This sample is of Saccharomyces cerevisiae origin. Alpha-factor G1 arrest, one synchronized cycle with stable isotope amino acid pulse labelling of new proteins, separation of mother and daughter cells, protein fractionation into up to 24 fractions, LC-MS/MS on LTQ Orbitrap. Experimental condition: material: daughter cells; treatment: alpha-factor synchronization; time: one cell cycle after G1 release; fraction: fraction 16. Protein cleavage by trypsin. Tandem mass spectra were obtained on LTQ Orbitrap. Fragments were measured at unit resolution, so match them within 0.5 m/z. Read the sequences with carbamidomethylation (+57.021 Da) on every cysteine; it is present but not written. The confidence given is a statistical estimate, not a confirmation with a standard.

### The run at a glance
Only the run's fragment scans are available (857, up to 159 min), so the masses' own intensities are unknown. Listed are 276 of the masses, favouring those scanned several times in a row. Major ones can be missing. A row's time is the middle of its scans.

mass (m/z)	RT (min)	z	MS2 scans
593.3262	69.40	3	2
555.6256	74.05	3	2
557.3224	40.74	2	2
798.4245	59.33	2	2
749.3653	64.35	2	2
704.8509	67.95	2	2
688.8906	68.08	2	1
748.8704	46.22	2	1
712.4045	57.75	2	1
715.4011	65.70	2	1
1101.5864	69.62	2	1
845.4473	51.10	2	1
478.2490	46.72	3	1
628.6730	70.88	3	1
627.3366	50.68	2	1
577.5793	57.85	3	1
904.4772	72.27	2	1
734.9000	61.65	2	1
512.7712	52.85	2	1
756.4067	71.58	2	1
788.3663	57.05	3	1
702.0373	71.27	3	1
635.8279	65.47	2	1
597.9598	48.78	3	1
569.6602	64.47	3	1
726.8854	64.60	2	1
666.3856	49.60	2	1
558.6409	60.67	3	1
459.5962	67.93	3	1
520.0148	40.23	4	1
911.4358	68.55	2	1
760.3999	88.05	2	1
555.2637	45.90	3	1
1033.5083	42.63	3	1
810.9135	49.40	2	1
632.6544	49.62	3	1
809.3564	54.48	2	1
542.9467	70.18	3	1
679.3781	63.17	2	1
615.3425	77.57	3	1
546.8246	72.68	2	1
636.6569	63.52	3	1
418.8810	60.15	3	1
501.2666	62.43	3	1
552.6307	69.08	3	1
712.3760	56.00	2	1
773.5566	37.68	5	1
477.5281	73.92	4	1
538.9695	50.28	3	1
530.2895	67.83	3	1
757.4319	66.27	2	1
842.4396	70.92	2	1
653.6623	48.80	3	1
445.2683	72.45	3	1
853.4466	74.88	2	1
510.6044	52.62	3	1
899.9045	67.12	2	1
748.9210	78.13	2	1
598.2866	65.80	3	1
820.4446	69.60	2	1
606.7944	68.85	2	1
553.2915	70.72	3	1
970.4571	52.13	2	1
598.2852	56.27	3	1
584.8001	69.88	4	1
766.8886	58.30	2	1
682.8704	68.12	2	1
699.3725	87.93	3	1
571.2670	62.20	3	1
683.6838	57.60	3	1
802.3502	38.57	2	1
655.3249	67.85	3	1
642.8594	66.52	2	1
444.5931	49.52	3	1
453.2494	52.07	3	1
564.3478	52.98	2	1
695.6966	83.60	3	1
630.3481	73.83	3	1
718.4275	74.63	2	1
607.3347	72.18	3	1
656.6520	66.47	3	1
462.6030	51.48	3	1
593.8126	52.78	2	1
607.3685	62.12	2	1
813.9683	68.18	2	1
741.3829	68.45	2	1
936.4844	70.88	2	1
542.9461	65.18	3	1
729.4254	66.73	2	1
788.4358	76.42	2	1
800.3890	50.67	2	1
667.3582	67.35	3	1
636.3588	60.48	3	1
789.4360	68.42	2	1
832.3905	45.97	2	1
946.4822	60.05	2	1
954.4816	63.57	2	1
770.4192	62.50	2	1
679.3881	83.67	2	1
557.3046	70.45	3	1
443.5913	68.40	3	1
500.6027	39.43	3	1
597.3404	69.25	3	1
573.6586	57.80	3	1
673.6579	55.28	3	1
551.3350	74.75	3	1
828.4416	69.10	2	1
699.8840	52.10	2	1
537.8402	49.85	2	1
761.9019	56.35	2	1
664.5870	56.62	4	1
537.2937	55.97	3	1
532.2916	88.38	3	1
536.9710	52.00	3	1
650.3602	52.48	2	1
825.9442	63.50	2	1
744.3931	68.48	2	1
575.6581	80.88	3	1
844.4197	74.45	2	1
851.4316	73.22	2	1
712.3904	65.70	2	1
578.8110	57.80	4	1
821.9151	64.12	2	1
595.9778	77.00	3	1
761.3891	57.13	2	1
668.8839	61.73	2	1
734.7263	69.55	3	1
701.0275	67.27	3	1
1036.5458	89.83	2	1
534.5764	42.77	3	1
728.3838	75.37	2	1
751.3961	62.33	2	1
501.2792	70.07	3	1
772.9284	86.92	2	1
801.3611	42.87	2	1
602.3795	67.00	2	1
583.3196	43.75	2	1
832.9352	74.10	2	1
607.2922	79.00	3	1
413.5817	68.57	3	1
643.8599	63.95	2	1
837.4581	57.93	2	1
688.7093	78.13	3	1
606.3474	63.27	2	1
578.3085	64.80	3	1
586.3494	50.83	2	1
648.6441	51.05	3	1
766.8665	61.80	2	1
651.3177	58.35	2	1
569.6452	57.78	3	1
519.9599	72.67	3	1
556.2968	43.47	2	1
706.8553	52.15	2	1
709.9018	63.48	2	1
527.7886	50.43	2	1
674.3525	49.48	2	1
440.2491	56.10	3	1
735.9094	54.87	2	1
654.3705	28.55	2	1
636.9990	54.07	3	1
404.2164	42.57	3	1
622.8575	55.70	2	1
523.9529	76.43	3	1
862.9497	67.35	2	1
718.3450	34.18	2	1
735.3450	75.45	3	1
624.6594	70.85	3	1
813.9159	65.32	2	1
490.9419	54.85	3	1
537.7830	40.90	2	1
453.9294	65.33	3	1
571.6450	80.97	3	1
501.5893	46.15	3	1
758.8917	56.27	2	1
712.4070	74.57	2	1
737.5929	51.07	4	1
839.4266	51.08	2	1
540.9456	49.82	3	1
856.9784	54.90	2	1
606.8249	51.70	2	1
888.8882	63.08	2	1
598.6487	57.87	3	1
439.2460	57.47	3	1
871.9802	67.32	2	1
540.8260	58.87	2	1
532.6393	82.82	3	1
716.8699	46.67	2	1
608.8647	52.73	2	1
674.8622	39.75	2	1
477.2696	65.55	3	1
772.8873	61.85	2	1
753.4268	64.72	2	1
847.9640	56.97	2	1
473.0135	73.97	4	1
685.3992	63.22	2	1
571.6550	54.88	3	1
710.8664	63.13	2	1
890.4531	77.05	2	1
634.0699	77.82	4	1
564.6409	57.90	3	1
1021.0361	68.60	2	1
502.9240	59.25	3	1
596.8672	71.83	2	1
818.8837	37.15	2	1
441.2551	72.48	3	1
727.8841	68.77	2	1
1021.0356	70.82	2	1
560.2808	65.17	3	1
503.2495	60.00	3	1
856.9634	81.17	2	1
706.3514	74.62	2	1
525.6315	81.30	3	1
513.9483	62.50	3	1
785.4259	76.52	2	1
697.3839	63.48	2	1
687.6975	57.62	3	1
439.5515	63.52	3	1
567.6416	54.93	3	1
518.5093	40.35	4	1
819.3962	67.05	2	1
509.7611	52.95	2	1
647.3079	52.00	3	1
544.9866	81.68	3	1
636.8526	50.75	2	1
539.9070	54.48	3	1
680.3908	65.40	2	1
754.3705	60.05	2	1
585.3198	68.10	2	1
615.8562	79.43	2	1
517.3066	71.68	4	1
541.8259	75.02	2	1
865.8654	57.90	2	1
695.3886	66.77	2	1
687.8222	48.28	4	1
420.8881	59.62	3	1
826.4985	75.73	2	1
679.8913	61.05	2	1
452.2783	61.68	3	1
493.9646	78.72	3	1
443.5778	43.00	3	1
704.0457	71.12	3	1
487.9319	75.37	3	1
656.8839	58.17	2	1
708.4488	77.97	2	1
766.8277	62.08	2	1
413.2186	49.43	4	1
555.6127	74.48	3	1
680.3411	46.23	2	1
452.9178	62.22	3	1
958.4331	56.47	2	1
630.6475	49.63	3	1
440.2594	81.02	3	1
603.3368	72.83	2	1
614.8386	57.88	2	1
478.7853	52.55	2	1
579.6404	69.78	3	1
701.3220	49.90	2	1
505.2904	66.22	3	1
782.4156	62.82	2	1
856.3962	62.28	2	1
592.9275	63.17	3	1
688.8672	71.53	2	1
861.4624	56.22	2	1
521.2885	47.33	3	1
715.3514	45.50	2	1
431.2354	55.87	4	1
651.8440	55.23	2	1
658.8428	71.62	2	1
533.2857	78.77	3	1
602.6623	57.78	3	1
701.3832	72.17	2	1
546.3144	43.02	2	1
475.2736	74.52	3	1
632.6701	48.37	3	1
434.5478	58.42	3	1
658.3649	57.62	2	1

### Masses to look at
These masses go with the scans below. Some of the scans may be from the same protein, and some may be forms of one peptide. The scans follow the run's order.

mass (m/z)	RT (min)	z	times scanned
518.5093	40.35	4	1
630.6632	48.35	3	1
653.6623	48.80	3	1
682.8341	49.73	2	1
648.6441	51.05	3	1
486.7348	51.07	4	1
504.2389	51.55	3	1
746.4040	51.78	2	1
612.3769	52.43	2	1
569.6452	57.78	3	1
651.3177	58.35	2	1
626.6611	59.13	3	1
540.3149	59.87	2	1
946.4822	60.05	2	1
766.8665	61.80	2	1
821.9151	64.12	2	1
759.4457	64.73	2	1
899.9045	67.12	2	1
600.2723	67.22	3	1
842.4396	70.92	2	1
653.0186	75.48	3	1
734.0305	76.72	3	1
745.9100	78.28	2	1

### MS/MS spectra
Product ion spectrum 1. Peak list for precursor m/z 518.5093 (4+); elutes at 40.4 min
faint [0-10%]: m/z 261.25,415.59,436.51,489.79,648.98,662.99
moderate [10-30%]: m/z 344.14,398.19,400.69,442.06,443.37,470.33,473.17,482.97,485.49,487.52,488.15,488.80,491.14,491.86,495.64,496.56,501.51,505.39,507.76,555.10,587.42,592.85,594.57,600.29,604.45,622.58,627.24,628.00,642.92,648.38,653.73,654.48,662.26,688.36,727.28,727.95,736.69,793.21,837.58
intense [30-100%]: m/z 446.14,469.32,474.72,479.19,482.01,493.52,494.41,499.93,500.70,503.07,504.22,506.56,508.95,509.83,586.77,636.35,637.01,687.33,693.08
Fragment matches: 261.25 y2, 398.19 y3, 469.32 y4, 600.29 y5, 687.33 y6, 662.26 y12 2+, 443.37 b8 2+, 586.77 b11 2+, 636.35 b12 2+, 693.08 b13 2+, 736.69 b14 2+, 837.58 b16 2+, 688.36 y6 isotope
Peptide call: TGHITTHHTDAVLSMAHNK
Confidence in the match: confident

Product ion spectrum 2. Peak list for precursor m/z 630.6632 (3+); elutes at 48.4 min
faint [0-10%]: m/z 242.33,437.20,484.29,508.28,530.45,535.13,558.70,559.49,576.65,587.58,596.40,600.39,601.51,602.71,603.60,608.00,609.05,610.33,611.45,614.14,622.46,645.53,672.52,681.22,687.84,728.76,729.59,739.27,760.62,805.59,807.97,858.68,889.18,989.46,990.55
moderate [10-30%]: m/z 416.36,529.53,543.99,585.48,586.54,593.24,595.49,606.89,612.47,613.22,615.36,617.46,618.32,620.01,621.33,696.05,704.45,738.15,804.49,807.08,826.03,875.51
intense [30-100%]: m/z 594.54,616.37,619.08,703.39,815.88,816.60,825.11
Fragment matches: 416.36 y3, 616.37 y5, 703.39 y6, 804.49 y7, 875.51 y8, 989.46 y9, 645.53 y11 2+, 696.05 y12 2+, 760.62 y13 2+, 825.11 y14 2+, 889.18 y15 2+, 593.24 y15 3+, 242.33 b2, 508.28 b8 2+, 543.99 b9 2+, 594.54 b10 2+, 738.15 b13 2+, 858.68 b15 2+, 815.88 y14-H2O 2+, 585.48 b10-H2O 2+, 704.45 y6 isotope, 805.59 y7 isotope, 990.55 y9 isotope
Peptide call: LKEETHYNATSSIIQR
Confidence in the match: confident

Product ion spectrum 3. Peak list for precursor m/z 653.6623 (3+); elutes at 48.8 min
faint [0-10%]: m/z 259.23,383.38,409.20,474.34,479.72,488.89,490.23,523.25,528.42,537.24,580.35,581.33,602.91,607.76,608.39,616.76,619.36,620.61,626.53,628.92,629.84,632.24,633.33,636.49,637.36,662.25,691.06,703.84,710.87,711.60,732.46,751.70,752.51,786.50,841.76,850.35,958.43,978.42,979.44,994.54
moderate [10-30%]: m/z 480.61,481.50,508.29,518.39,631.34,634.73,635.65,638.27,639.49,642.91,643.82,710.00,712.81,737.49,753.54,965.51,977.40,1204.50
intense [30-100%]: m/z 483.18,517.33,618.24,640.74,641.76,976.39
Fragment matches: 737.49 y7, 965.51 y9, 483.18 y9 2+, 753.54 y15 2+, 994.54 b10, 409.20 y4-NH3, 976.39 b10-H2O, 488.89 b10-H2O 2+, 537.24 b11-H2O 2+, 1204.50 b12-H2O, 602.91 b12-H2O 2+, 710.00 y14 2+ or b14-H2O 2+, 977.40 b10-H2O isotope
Peptide call: EPVQSSAHASPMLTPSGTR(+6)
Confidence in the match: tentative

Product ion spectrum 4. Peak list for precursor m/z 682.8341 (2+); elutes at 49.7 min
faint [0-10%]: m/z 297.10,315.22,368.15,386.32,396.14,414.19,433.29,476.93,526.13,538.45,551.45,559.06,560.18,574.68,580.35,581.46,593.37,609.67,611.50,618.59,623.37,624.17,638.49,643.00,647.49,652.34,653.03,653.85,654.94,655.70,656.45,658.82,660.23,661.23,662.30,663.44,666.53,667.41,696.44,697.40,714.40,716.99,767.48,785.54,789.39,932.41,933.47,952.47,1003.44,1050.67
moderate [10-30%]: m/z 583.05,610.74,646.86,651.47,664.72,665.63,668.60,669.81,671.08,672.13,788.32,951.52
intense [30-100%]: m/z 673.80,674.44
Fragment matches: 433.29 y5, 580.35 y6, 651.47 y7, 788.32 y8, 951.52 y9, 1050.67 y10, 583.05 y11 2+, 618.59 y12 2+, 315.22 b3, 714.40 b6, 785.54 b7, 932.41 b8, 1003.44 b9, 297.10 b3-H2O, 396.14 b4-H2O, 673.80 prec-H2O 2+, 581.46 y6 isotope, 652.34 y7 isotope, 789.39 y8 isotope, 952.47 y9 isotope
Peptide call: EANVYHAFAGTGK
Confidence in the match: confident

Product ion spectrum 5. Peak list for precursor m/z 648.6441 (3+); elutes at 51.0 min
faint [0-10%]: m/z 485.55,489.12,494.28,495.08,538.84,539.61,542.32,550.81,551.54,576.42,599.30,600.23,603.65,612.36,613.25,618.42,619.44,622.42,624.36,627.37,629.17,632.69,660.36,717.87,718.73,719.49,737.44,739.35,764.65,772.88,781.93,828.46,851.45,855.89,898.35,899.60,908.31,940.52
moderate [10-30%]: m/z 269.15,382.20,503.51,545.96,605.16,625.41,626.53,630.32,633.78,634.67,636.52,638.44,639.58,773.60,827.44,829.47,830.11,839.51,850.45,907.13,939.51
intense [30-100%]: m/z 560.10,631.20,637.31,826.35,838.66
Fragment matches: 739.35 y6, 826.35 y7, 939.51 y8, 538.84 y9 2+, 660.36 y11 2+, 717.87 y12 2+, 781.93 y13 2+, 838.66 y14 2+, 907.13 y15 2+, 605.16 y15 3+, 269.15 b2, 382.20 b3, 625.41 b5, 503.51 b8 2+, 560.10 b9 2+, 603.65 b10 2+, 719.49 b12 2+, 855.89 b14 2+, 899.60 b15 2+, 850.45 b7-H2O, 550.81 b9-H2O 2+, 626.53 b5 isotope, 827.44 y7 isotope, 940.52 y8 isotope
Peptide call: MHLQDKDHISTMCLSK
Confidence in the match: confident

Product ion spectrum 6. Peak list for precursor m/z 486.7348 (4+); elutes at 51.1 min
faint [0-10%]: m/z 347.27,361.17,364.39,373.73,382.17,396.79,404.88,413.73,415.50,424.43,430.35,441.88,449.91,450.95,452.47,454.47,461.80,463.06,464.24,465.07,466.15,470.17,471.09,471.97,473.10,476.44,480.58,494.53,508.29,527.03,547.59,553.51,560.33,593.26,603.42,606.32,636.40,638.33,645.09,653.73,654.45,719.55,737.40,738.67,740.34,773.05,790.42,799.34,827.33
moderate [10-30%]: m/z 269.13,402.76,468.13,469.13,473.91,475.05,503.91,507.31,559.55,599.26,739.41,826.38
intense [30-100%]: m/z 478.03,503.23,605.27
Same neutral mass as scan 5, in a different charge state and at about the same time. Recurring here: that scan's b2, b3, b8 2+, y6, y7 and y15 3+.
Fragment matches: 347.27 y3, 507.31 y4, 638.33 y5, 739.41 y6, 826.38 y7, 605.27 y15 3+, 269.13 b2, 382.17 b3, 503.23 b8 2+, 402.76 b10 3+, 799.34 b13 2+, 559.55 y14 3+ or b9 2+, 508.29 y4 isotope, 740.34 y6 isotope, 827.33 y7 isotope
Peptide call: MHLQDKDHISTMCLSK
Confidence in the match: confident

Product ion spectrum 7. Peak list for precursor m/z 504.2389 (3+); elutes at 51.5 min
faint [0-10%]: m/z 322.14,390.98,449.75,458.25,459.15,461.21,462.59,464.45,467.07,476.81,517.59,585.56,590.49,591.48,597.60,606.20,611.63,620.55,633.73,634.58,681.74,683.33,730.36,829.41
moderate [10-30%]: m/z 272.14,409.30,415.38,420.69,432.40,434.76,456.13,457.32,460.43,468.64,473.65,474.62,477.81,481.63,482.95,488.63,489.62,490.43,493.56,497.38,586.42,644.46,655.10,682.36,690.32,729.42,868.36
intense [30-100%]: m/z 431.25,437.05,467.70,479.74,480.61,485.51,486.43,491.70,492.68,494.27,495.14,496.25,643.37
Fragment matches: 272.14 y2, 409.30 y3, 496.25 y4, 643.37 y5, 829.41 y6, 415.38 y6 2+, 586.42 y9 2+, 655.10 y10 2+, 437.05 y10 3+, 690.32 y11 2+, 682.36 b6, 868.36 b7, 434.76 b7 2+, 620.55 b10 2+, 497.38 y4 isotope, 644.46 y5 isotope, 683.33 b6 isotope
Peptide call: MAHENVWFSHPR
Confidence in the match: confident

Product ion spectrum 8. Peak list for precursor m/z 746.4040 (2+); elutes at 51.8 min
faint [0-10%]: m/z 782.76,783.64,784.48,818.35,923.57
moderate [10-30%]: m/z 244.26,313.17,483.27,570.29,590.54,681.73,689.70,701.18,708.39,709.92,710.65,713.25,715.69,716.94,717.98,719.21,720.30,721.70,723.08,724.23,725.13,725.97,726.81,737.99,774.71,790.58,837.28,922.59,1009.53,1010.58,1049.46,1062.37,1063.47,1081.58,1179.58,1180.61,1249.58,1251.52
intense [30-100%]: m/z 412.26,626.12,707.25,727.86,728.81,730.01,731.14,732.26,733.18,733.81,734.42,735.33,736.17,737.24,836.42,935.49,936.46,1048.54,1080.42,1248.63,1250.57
Fragment matches: 244.26 y2, 412.26 y4, 483.27 y5, 570.29 y6, 707.25 y7, 836.42 y8, 935.49 y9, 1048.54 y10, 1179.58 y11, 590.54 y11 2+, 1250.57 y12, 626.12 y12 2+, 313.17 b3, 922.59 b8, 1009.53 b9, 1080.42 b10, 1248.63 b12, 818.35 y8-H2O, 737.24 prec-H2O 2+, 708.39 y7 isotope, 837.28 y8 isotope, 923.57 b8 isotope, 936.46 y9 isotope, 1010.58 b9 isotope, 1049.46 y10 isotope, 1081.58 b10 isotope, 1180.61 y11 isotope, 1249.58 b12 isotope, 1251.52 y12 isotope
Peptide call: LQAMIVEHSAPAPK
Confidence in the match: confident

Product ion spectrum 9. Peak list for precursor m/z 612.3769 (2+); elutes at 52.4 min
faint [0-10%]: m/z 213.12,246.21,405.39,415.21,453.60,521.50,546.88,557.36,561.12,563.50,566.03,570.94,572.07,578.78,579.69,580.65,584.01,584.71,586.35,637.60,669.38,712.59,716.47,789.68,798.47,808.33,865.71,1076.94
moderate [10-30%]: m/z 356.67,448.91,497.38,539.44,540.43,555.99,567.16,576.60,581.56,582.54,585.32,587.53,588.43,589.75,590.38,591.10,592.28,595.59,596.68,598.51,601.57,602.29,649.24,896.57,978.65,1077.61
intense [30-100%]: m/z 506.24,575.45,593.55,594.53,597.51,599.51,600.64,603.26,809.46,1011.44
Fragment matches: 575.45 y5, 712.59 y6, 356.67 y6 2+, 809.46 y7, 405.39 y7 2+, 896.57 y8, 448.91 y8 2+, 1011.44 y9, 506.24 y9 2+, 555.99 y10 2+, 213.12 b2, 415.21 b4, 649.24 b6, 557.36 y5-H2O, 497.38 y9-H2O 2+, 603.26 prec-H2O 2+, 576.60 y5 isotope
Peptide call: IVDSPHPLIVK(+6)
Confidence in the match: confident

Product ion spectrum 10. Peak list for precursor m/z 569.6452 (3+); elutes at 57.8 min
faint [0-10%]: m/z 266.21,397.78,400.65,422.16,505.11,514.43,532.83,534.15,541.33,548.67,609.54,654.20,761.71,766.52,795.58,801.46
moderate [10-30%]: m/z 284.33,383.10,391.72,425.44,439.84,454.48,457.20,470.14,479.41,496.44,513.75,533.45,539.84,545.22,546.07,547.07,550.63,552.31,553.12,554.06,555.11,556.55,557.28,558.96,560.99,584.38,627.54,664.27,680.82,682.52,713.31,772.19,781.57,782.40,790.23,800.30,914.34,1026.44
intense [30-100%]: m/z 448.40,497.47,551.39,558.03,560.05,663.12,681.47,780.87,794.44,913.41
Fragment matches: 383.10 y3, 681.47 y6, 794.44 y7, 397.78 y7 2+, 454.48 y8 2+, 470.14 b4, 713.31 b6, 800.30 b7, 400.65 b7 2+, 913.41 b8, 457.20 b8 2+, 1026.44 b9, 513.75 b9 2+, 627.54 b11 2+, 663.12 b12 2+, 780.87 b14 2+, 448.40 b8-H2O 2+, 682.52 y6 isotope, 795.58 y7 isotope, 801.46 b7 isotope, 914.34 b8 isotope
Peptide call: RSPENESLILNAVHK
Confidence in the match: confident

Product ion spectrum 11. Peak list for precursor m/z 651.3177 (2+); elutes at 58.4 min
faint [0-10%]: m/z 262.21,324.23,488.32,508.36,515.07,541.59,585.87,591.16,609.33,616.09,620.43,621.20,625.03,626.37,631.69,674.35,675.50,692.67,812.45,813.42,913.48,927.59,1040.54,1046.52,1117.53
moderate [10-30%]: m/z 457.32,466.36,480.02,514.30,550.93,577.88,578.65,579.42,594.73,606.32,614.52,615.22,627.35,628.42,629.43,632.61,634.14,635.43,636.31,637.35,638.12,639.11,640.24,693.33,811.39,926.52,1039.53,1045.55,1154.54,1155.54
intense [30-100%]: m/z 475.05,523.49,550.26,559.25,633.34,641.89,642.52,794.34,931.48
Fragment matches: 262.21 y2, 606.32 y5, 693.33 y6, 794.34 y7, 931.48 y8, 466.36 y8 2+, 1117.53 y9, 559.25 y9 2+, 594.73 y10 2+, 508.36 b4, 609.33 b5, 1155.54 b10, 550.26 y9-H2O 2+, 585.87 y10-H2O 2+, 642.52 prec-H2O 2+
Peptide call: LAWHTSGTWDK
Confidence in the match: confident

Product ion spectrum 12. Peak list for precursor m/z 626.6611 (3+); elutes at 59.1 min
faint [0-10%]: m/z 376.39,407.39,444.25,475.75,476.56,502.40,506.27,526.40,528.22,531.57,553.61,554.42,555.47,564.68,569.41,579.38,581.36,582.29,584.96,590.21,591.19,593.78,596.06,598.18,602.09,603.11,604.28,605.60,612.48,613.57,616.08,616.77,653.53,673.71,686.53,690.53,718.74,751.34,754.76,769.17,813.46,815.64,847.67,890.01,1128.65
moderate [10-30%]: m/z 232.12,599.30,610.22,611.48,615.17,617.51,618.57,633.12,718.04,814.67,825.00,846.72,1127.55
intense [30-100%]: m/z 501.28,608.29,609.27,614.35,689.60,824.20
Fragment matches: 232.12 y2, 444.25 y4, 501.28 y5, 614.35 y6, 751.34 y7, 581.36 y11 2+, 846.72 y15 2+, 890.01 y16 2+, 1127.55 b10, 633.12 b11 2+, 689.60 b12 2+, 718.04 b13 2+, 824.20 b15 2+, 502.40 y5 isotope, 1128.65 b10 isotope
Peptide call: VSDCVRPITVHIGPDGR
Confidence in the match: confident

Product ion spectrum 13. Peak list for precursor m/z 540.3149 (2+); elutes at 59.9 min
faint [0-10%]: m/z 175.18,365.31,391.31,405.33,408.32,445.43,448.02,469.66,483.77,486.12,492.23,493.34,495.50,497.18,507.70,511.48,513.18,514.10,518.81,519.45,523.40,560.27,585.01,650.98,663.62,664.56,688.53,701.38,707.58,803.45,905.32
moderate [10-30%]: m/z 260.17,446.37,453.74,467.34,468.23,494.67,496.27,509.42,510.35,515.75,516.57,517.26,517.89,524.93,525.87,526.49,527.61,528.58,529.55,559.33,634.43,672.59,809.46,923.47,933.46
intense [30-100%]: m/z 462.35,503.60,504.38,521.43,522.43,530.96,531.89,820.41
Fragment matches: 260.17 y2, 446.37 y4, 559.33 y5, 809.46 y7, 405.33 y7 2+, 923.47 y8, 462.35 y8 2+, 408.32 b4, 521.43 b5, 634.43 b6, 820.41 b8, 933.46 b9, 467.34 b9 2+, 803.45 b8-NH3, 530.96 prec-H2O 2+, 560.27 y5 isotope
Peptide call: GVNHLLGELK
Confidence in the match: confident

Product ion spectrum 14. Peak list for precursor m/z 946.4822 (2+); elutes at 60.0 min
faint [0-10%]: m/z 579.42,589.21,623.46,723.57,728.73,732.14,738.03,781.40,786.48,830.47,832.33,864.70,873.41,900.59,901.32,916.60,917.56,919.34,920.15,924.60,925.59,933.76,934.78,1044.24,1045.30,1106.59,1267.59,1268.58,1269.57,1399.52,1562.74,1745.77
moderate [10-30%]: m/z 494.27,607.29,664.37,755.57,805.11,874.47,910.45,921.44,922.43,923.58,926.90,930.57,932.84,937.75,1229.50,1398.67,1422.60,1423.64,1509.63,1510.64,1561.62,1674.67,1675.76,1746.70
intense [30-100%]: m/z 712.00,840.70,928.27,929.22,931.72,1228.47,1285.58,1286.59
Fragment matches: 494.27 y4, 623.46 y5, 786.48 y6, 1228.47 y11, 1285.58 y12, 1422.60 y13, 712.00 y13 2+, 1509.63 y14, 755.57 y14 2+, 805.11 y15 2+, 840.70 y16 2+, 607.29 b6, 664.37 b7, 1106.59 b12, 1269.57 b13, 1398.67 b14, 1561.62 b15, 781.40 b15 2+, 1674.67 b16, 1745.77 b17, 873.41 b17 2+, 1267.59 y12-H2O, 589.21 b6-H2O, 830.47 b9-H2O, 579.42 a6, 937.75 prec-H2O 2+, 1229.50 y11 isotope, 1286.59 y12 isotope, 1399.52 b14 isotope, 1423.64 y13 isotope, 1510.64 y14 isotope, 1562.74 b15 isotope, 1675.76 b16 isotope, 1746.70 b17 isotope
Peptide call: VIAVSHGPSGSNYEYLAK
Confidence in the match: confident

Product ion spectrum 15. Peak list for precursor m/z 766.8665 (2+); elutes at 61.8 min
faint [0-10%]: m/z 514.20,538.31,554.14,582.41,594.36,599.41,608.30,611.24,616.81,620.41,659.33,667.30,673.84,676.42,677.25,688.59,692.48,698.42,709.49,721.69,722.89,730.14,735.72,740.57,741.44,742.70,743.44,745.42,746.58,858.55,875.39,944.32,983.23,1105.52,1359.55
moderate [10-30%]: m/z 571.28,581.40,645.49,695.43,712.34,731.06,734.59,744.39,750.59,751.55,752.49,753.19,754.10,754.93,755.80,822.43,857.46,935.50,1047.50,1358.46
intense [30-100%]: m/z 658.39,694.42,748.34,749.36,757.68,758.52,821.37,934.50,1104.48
Fragment matches: 514.20 y4, 571.28 y5, 658.39 y6, 821.37 y7, 934.50 y8, 1047.50 y9, 1104.48 y10, 616.81 y11 2+, 645.49 y12 2+, 673.84 y13 2+, 599.41 b6, 712.34 b7, 875.39 b8, 1358.46 b13, 581.40 b6-H2O, 694.42 b7-H2O, 857.46 b8-H2O, 757.68 prec-H2O 2+, 659.33 y6 isotope, 695.43 b7-H2O isotope, 822.43 y7 isotope, 935.50 y8 isotope, 1105.52 y10 isotope, 1359.55 b13 isotope
Peptide call: WGGQGLLYSGSHDR
Confidence in the match: confident

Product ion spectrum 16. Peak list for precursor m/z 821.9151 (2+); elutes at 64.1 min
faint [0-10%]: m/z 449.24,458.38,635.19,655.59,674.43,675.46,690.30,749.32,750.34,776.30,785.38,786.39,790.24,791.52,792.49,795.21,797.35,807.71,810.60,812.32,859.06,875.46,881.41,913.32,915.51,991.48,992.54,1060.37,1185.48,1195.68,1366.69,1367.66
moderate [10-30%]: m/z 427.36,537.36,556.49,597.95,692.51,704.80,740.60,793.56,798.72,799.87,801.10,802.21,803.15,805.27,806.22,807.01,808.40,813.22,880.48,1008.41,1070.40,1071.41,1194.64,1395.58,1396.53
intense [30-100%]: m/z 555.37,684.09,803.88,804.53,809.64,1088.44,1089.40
Fragment matches: 458.38 y4, 555.37 y5, 692.51 y6, 793.56 y7, 880.48 y8, 1008.41 y9, 1194.64 y10, 597.95 y10 2+, 655.59 y11 2+, 1366.69 y12, 684.09 y12 2+, 740.60 y13 2+, 449.24 b4, 635.19 b5, 1088.44 b9, 1185.48 b10, 1395.58 b12, 537.36 y5-H2O, 674.43 y6-H2O, 991.48 y9-NH3, 1070.40 b9-H2O, 813.22 prec-H2O 2+, 556.49 y5 isotope, 881.41 y8 isotope, 992.54 y9-NH3 isotope, 1089.40 b9 isotope, 1195.68 y10 isotope, 1396.53 b12 isotope
Peptide call: YLGDWQSTHPPITK
Confidence in the match: confident

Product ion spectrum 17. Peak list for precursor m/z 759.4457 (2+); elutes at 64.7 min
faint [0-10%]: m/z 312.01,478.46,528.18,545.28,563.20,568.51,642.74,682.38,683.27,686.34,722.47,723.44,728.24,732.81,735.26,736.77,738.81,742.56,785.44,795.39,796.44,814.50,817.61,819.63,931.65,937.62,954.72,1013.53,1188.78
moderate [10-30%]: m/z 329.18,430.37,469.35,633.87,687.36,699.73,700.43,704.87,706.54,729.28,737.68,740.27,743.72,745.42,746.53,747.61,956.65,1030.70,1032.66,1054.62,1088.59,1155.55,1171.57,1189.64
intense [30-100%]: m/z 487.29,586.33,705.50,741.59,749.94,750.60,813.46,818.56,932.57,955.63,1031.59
Fragment matches: none
Peptide call: unassigned

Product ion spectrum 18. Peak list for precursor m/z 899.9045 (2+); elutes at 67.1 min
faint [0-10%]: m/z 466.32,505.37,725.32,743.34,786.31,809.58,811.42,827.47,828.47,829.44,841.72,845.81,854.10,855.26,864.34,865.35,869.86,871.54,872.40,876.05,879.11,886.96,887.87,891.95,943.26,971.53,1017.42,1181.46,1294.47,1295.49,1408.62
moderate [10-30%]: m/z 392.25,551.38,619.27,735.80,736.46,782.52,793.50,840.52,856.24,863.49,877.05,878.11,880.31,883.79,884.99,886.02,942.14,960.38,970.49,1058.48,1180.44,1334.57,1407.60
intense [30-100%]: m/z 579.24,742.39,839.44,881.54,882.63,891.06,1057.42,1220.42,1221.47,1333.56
Fragment matches: 392.25 y3, 505.37 y4, 619.27 y5, 839.44 y7, 970.49 y8, 1057.42 y9, 1220.42 y10, 1333.56 y11, 735.80 y12 2+, 793.50 y13 2+, 466.32 b4, 579.24 b5, 742.39 b6, 829.44 b7, 960.38 b8, 1017.42 b9, 1180.44 b10, 1294.47 b11, 1407.60 b12, 725.32 b6-NH3, 811.42 b7-H2O, 891.06 prec-H2O 2+, 743.34 b6 isotope, 840.52 y7 isotope, 971.53 y8 isotope, 1058.48 y9 isotope, 1181.46 b10 isotope, 1221.47 y10 isotope, 1295.49 b11 isotope, 1334.57 y11 isotope, 1408.62 b12 isotope
Peptide call: VNDHLYSMGYNIGCR
Confidence in the match: confident

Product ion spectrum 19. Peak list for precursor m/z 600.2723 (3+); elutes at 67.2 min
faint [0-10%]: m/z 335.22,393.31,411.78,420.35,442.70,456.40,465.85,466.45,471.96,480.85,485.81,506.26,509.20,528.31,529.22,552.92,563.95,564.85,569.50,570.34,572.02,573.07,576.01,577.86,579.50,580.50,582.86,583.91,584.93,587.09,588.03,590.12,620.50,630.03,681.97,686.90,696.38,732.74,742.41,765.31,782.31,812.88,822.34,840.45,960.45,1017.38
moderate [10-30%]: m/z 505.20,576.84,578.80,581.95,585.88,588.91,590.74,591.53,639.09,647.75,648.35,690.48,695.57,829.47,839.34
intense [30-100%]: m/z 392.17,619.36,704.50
The same neutral mass as scan 18, in a different charge state and at about the same time. Shared peaks include scan 18's b6, b7, b8, b9, y3, y4, y5 and y7.
Fragment matches: 335.22 y2, 392.17 y3, 505.20 y4, 619.36 y5, 782.31 y6, 839.34 y7, 420.35 y7 2+, 485.81 y8 2+, 742.41 b6, 829.47 b7, 960.45 b8, 480.85 b8 2+, 1017.38 b9, 509.20 b9 2+, 590.74 b10 2+, 647.75 b11 2+, 704.50 b12 2+, 812.88 b14 2+, 765.31 y6-NH3, 822.34 y7-NH3, 581.95 b10-H2O 2+, 393.31 y3 isotope, 506.26 y4 isotope, 620.50 y5 isotope, 840.45 y7 isotope
Peptide call: VNDHLYSMGYNIGCR
Confidence in the match: confident

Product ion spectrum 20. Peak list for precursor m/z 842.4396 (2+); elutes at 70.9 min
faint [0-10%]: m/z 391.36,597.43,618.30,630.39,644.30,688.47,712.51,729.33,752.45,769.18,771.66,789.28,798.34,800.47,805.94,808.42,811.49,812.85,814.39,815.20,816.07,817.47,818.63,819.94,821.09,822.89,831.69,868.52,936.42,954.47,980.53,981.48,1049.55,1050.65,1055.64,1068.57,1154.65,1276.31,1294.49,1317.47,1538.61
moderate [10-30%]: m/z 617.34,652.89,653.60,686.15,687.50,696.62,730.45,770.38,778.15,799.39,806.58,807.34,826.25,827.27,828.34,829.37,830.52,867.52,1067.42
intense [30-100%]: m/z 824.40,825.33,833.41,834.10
Fragment matches: 617.34 y6, 730.45 y7, 867.52 y8, 980.53 y9, 652.89 y12 2+, 696.62 y13 2+, 778.15 y14 2+, 817.47 b7, 954.47 b8, 1067.42 b9, 712.51 y7-H2O, 799.39 b7-H2O, 936.42 b8-H2O, 1049.55 b9-H2O, 687.50 y13-H2O 2+ or b6-NH3, 833.41 prec-H2O 2+, 618.30 y6 isotope, 868.52 y8 isotope, 981.48 y9 isotope, 1068.57 b9 isotope
Peptide call: EYSPNLIHLPTTNGK
Confidence in the match: confident

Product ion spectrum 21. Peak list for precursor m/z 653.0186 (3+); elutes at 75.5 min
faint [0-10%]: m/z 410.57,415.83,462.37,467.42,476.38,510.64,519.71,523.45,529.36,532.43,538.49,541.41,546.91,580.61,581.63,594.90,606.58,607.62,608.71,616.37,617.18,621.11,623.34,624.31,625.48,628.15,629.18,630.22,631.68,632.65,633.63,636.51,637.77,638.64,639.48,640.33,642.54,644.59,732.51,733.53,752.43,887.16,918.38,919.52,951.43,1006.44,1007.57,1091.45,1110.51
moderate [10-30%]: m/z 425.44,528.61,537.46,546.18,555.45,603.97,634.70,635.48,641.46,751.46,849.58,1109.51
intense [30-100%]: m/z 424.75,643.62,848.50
Fragment matches: 541.41 y5, 751.46 y7, 848.50 y8, 424.75 y8 2+, 1006.44 y10, 887.16 y17 2+, 951.43 b9, 519.71 b10 2+, 1109.51 b11, 555.45 b11 2+, 1091.45 b11-H2O, 546.18 b11-H2O 2+, 603.97 y12 2+ or b12 2+, 752.43 y7 isotope, 849.58 y8 isotope, 1007.57 y10 isotope, 1110.51 b11 isotope
Peptide call: SPNDSLHSISAPPLIPSPK
Confidence in the match: fairly confident

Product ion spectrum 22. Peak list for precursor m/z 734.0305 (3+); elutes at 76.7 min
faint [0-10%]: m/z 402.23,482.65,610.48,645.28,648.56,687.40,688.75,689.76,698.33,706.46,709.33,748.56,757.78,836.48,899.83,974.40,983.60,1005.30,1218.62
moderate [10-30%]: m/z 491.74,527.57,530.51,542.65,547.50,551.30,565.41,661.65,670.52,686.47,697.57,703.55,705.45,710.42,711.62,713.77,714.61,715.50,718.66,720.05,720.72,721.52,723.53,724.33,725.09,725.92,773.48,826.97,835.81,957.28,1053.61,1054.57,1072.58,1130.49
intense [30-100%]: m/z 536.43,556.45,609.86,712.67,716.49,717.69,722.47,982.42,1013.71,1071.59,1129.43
Fragment matches: 402.23 y3, 530.51 y4, 686.47 y6, 773.48 y7, 974.40 y9, 1071.59 y10, 536.43 y10 2+, 1218.62 y11, 609.86 y11 2+, 645.28 y12 2+, 982.42 b10, 491.74 b10 2+, 1129.43 b11, 565.41 b11 2+, 714.61 b14 2+, 757.78 b15 2+, 835.81 b17 2+, 899.83 b18 2+, 957.28 b19 2+, 1013.71 b20 2+, 556.45 b11-H2O 2+, 648.56 b13-H2O 2+, 705.45 b14-H2O 2+, 826.97 b17-H2O 2+, 687.40 y6 isotope, 983.60 b10 isotope, 1072.58 y10 isotope, 1130.49 b11 isotope
Peptide call: DSHNSIGSIAFPSNSGVQNIR
Confidence in the match: confident

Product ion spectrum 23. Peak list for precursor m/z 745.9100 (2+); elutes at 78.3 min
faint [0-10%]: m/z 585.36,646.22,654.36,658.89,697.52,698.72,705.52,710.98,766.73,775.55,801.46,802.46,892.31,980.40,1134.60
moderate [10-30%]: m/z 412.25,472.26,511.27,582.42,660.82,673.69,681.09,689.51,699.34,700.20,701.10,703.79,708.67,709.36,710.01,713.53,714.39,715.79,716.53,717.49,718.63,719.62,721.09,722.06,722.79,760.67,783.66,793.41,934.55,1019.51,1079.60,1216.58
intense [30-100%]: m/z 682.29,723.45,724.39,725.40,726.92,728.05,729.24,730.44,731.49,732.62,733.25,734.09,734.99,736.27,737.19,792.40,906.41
Fragment matches: 412.25 y3, 511.27 y4, 582.42 y5, 792.40 y7, 906.41 y8, 1019.51 y9, 1134.60 y10, 660.82 y11 2+, 689.51 y12 2+, 472.26 b4, 585.36 b5, 699.34 b6, 980.40 b9, 1079.60 b10, 1216.58 b11, 682.29 b6-NH3, 700.20 b6 isotope, 793.41 y7 isotope
Peptide call: IGWDLNPIAVHQK
Confidence in the match: confident

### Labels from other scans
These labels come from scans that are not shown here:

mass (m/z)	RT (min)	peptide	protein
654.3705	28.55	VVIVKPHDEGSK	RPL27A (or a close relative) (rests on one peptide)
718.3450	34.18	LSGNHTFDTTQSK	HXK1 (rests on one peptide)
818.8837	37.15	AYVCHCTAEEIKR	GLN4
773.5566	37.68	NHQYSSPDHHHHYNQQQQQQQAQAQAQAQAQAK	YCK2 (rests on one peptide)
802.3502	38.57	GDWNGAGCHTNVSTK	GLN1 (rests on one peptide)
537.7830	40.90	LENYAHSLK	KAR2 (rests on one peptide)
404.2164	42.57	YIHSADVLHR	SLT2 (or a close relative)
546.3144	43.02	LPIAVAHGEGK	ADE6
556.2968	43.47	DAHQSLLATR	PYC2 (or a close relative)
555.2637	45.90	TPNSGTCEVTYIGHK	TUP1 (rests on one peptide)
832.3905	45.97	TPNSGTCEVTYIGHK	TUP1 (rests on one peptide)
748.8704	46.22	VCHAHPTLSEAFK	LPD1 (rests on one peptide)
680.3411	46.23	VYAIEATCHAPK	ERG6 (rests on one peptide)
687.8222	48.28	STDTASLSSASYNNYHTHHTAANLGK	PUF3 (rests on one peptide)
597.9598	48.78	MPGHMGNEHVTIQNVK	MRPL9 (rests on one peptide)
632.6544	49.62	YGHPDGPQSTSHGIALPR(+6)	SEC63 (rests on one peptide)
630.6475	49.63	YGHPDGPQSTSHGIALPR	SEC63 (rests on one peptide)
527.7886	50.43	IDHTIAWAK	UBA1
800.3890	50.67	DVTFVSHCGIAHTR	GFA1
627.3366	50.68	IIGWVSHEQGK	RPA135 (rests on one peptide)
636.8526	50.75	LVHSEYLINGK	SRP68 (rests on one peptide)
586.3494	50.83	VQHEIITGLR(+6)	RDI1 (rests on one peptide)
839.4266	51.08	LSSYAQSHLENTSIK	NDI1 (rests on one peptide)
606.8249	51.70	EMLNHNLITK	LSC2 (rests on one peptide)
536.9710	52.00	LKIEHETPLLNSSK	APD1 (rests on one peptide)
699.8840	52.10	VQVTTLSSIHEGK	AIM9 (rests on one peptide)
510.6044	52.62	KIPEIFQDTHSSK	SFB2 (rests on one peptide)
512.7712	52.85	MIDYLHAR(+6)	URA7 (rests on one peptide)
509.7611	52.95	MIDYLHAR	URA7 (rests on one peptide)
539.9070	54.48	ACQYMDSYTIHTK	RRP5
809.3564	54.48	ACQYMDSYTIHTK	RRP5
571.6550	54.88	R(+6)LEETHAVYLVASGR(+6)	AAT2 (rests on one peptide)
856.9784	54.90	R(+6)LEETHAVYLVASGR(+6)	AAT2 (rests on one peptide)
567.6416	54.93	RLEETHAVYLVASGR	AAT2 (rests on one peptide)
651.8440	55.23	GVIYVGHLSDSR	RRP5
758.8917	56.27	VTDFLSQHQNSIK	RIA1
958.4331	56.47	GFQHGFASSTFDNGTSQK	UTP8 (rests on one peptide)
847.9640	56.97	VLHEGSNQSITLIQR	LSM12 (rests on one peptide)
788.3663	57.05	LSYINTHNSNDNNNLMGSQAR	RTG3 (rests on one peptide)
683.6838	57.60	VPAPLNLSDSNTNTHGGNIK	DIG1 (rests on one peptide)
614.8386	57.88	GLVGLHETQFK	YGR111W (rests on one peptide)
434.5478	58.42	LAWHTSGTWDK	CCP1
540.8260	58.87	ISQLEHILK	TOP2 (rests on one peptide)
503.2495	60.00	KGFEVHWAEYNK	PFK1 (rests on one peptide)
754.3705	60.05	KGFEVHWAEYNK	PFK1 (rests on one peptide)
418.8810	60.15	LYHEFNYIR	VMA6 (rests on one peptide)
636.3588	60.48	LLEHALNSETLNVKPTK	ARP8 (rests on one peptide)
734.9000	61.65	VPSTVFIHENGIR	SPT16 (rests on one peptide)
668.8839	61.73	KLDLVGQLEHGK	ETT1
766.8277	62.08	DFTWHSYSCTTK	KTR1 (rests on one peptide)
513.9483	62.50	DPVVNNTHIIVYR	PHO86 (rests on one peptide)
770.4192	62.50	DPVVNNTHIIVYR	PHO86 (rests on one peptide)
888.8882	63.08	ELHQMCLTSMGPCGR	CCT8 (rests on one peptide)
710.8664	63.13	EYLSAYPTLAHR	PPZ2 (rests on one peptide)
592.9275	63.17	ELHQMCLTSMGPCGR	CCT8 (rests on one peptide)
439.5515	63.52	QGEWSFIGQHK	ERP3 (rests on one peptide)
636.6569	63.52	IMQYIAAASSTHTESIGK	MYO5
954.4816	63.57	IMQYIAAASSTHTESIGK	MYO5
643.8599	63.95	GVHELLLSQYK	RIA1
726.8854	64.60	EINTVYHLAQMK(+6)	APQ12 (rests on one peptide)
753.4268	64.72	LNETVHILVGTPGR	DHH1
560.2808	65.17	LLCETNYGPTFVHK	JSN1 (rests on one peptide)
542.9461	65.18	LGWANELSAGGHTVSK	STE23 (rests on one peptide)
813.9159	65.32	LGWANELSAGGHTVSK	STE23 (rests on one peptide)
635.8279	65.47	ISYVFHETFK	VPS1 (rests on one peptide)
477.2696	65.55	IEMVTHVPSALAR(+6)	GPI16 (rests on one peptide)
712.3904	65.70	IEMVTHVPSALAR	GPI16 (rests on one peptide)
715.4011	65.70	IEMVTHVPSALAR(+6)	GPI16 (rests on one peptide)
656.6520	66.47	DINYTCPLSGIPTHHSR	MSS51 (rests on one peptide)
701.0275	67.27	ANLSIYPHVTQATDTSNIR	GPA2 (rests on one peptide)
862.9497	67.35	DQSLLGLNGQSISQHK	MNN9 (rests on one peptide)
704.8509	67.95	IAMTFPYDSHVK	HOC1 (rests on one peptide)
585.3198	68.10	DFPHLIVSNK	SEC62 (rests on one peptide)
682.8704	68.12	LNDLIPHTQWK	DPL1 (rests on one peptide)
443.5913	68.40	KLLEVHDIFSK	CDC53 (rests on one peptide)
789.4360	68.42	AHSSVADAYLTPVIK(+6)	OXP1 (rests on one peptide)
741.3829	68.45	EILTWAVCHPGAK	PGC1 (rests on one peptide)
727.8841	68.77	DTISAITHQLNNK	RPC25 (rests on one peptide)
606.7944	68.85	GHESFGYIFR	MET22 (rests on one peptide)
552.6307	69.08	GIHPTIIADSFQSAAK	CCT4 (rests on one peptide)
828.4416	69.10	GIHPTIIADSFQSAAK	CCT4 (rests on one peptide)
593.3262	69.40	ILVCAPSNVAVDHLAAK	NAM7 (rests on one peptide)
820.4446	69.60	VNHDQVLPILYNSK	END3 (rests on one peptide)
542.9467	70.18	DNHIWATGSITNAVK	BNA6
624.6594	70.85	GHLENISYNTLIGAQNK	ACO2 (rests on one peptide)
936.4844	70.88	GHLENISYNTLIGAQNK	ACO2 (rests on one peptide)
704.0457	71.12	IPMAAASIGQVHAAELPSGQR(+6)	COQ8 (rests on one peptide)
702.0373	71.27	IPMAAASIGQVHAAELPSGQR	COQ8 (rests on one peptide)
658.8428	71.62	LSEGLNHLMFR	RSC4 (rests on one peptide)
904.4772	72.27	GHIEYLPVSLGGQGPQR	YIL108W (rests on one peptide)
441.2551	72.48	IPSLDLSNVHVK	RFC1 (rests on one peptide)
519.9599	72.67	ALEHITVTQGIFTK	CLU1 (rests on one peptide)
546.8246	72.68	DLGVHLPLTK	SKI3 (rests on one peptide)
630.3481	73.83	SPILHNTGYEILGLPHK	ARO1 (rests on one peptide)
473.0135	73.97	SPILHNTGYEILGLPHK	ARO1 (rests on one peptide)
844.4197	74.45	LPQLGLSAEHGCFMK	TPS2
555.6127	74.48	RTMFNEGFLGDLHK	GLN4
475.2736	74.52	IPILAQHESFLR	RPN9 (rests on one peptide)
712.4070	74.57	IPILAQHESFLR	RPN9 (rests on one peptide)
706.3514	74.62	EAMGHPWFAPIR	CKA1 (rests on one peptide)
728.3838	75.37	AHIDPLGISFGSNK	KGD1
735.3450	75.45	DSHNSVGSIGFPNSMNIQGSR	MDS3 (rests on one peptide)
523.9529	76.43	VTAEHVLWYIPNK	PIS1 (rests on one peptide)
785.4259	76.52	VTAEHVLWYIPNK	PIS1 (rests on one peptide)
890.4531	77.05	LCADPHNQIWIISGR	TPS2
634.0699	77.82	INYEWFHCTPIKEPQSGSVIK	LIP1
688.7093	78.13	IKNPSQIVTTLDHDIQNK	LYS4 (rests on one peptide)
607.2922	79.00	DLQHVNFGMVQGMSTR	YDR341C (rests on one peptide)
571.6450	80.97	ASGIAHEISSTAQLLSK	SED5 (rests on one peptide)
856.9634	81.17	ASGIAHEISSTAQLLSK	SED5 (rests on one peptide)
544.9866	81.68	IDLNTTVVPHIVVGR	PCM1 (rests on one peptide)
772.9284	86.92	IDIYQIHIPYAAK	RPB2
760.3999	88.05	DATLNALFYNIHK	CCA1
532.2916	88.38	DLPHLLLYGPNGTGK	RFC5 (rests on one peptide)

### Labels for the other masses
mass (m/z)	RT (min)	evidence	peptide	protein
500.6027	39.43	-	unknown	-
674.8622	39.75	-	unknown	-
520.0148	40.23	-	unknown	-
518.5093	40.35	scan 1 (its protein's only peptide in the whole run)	TGHITTHHTDAVLSMAHNK	PWP1 (rests on one peptide)
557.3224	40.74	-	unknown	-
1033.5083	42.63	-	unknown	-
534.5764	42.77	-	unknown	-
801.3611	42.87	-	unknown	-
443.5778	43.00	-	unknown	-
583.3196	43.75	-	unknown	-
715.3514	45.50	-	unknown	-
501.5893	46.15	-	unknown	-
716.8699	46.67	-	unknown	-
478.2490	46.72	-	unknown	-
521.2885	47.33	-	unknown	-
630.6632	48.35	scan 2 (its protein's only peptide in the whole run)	LKEETHYNATSSIIQR	LNP1 (rests on one peptide)
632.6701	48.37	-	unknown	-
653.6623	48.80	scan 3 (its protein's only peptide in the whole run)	EPVQSSAHASPMLTPSGTR(+6) (only a guess)	UBX7, if the peptide is right (rests on one peptide)
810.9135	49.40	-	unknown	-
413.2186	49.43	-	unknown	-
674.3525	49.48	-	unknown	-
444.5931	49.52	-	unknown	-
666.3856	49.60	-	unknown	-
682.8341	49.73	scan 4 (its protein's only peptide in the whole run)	EANVYHAFAGTGK	RIO1 (rests on one peptide)
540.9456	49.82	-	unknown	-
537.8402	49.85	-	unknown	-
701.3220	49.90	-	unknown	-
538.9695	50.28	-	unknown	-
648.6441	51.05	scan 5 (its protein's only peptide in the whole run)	MHLQDKDHISTMCLSK	GCD6 (rests on one peptide)
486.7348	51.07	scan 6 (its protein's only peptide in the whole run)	MHLQDKDHISTMCLSK	GCD6 (rests on one peptide)
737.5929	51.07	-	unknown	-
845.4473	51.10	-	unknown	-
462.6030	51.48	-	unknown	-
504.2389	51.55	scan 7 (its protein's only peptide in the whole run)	MAHENVWFSHPR	RPS29B (or a close relative) (rests on one peptide)
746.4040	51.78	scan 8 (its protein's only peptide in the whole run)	LQAMIVEHSAPAPK	AST1 (rests on one peptide)
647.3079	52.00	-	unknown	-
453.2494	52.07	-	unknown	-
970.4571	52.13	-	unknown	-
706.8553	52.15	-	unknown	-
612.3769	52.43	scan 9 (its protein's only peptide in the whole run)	IVDSPHPLIVK(+6)	RFC4 (rests on one peptide)
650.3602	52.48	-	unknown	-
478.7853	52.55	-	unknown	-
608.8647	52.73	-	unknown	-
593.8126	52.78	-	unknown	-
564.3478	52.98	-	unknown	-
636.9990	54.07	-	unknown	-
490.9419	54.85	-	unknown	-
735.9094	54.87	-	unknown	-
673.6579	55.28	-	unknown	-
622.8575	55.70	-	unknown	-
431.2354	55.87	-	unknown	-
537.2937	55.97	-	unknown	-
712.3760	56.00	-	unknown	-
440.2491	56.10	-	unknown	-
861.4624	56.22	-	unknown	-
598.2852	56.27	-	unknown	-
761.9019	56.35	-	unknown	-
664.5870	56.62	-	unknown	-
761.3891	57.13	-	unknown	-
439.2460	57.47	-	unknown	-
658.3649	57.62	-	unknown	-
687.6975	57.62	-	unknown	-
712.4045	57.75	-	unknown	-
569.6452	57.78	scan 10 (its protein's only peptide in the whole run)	RSPENESLILNAVHK	CEX1 (rests on one peptide)
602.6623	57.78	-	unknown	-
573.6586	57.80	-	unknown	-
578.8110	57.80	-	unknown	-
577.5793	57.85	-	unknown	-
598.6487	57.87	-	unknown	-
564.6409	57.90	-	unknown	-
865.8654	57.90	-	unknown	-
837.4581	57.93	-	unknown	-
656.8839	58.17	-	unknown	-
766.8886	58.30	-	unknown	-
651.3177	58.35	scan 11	LAWHTSGTWDK	CCP1
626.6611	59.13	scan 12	VSDCVRPITVHIGPDGR	GRH1
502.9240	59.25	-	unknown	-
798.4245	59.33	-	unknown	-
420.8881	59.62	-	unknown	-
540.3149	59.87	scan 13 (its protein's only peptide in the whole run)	GVNHLLGELK	PBY1 (rests on one peptide)
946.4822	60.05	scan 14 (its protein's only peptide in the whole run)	VIAVSHGPSGSNYEYLAK	GCG1 (rests on one peptide)
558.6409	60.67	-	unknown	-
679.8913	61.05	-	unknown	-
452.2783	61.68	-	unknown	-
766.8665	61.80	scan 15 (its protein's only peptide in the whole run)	WGGQGLLYSGSHDR	RSA4 (rests on one peptide)
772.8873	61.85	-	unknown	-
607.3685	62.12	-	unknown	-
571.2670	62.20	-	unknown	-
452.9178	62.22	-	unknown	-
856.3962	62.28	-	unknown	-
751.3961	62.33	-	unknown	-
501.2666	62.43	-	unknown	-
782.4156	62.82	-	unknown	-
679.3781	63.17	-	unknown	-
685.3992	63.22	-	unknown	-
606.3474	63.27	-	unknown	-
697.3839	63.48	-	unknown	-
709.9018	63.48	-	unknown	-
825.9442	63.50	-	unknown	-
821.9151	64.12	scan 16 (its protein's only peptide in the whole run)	YLGDWQSTHPPITK	MAS2 (rests on one peptide)
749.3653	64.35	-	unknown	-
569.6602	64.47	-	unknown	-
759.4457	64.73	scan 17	unknown	-
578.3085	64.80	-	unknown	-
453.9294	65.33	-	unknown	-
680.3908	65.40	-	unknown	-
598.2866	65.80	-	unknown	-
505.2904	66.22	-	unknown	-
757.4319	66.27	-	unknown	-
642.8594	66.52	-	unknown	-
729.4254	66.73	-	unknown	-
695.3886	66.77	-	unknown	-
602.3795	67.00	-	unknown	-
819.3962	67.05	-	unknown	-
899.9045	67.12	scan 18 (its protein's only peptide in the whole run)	VNDHLYSMGYNIGCR	BET3 (rests on one peptide)
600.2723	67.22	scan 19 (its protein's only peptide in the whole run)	VNDHLYSMGYNIGCR	BET3 (rests on one peptide)
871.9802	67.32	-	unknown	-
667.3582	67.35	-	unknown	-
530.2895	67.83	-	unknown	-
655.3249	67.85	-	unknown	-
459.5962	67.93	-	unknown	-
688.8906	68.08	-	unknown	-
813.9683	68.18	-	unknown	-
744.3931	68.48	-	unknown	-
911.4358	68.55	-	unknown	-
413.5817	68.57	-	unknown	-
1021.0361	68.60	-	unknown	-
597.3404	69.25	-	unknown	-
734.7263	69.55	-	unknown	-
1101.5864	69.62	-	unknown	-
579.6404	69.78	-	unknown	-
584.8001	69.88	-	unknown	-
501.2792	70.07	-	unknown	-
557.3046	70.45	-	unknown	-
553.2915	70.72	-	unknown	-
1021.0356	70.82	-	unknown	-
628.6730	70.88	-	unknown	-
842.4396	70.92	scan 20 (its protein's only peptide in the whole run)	EYSPNLIHLPTTNGK	OSM1 (rests on one peptide)
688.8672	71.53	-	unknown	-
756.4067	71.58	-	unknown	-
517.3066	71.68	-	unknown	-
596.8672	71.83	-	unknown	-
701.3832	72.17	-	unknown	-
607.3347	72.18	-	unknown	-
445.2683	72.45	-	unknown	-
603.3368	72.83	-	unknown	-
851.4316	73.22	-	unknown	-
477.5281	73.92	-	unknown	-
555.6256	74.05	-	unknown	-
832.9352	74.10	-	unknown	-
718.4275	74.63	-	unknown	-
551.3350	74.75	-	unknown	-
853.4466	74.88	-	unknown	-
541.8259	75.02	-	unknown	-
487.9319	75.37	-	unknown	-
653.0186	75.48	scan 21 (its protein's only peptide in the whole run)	SPNDSLHSISAPPLIPSPK	SWA2 (rests on one peptide)
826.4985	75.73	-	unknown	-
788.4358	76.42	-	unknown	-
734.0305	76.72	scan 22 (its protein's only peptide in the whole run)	DSHNSIGSIAFPSNSGVQNIR	PMD1 (rests on one peptide)
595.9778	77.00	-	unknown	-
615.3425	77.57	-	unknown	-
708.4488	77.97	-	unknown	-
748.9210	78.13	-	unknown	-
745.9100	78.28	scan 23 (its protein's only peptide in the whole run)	IGWDLNPIAVHQK	ECM16 (rests on one peptide)
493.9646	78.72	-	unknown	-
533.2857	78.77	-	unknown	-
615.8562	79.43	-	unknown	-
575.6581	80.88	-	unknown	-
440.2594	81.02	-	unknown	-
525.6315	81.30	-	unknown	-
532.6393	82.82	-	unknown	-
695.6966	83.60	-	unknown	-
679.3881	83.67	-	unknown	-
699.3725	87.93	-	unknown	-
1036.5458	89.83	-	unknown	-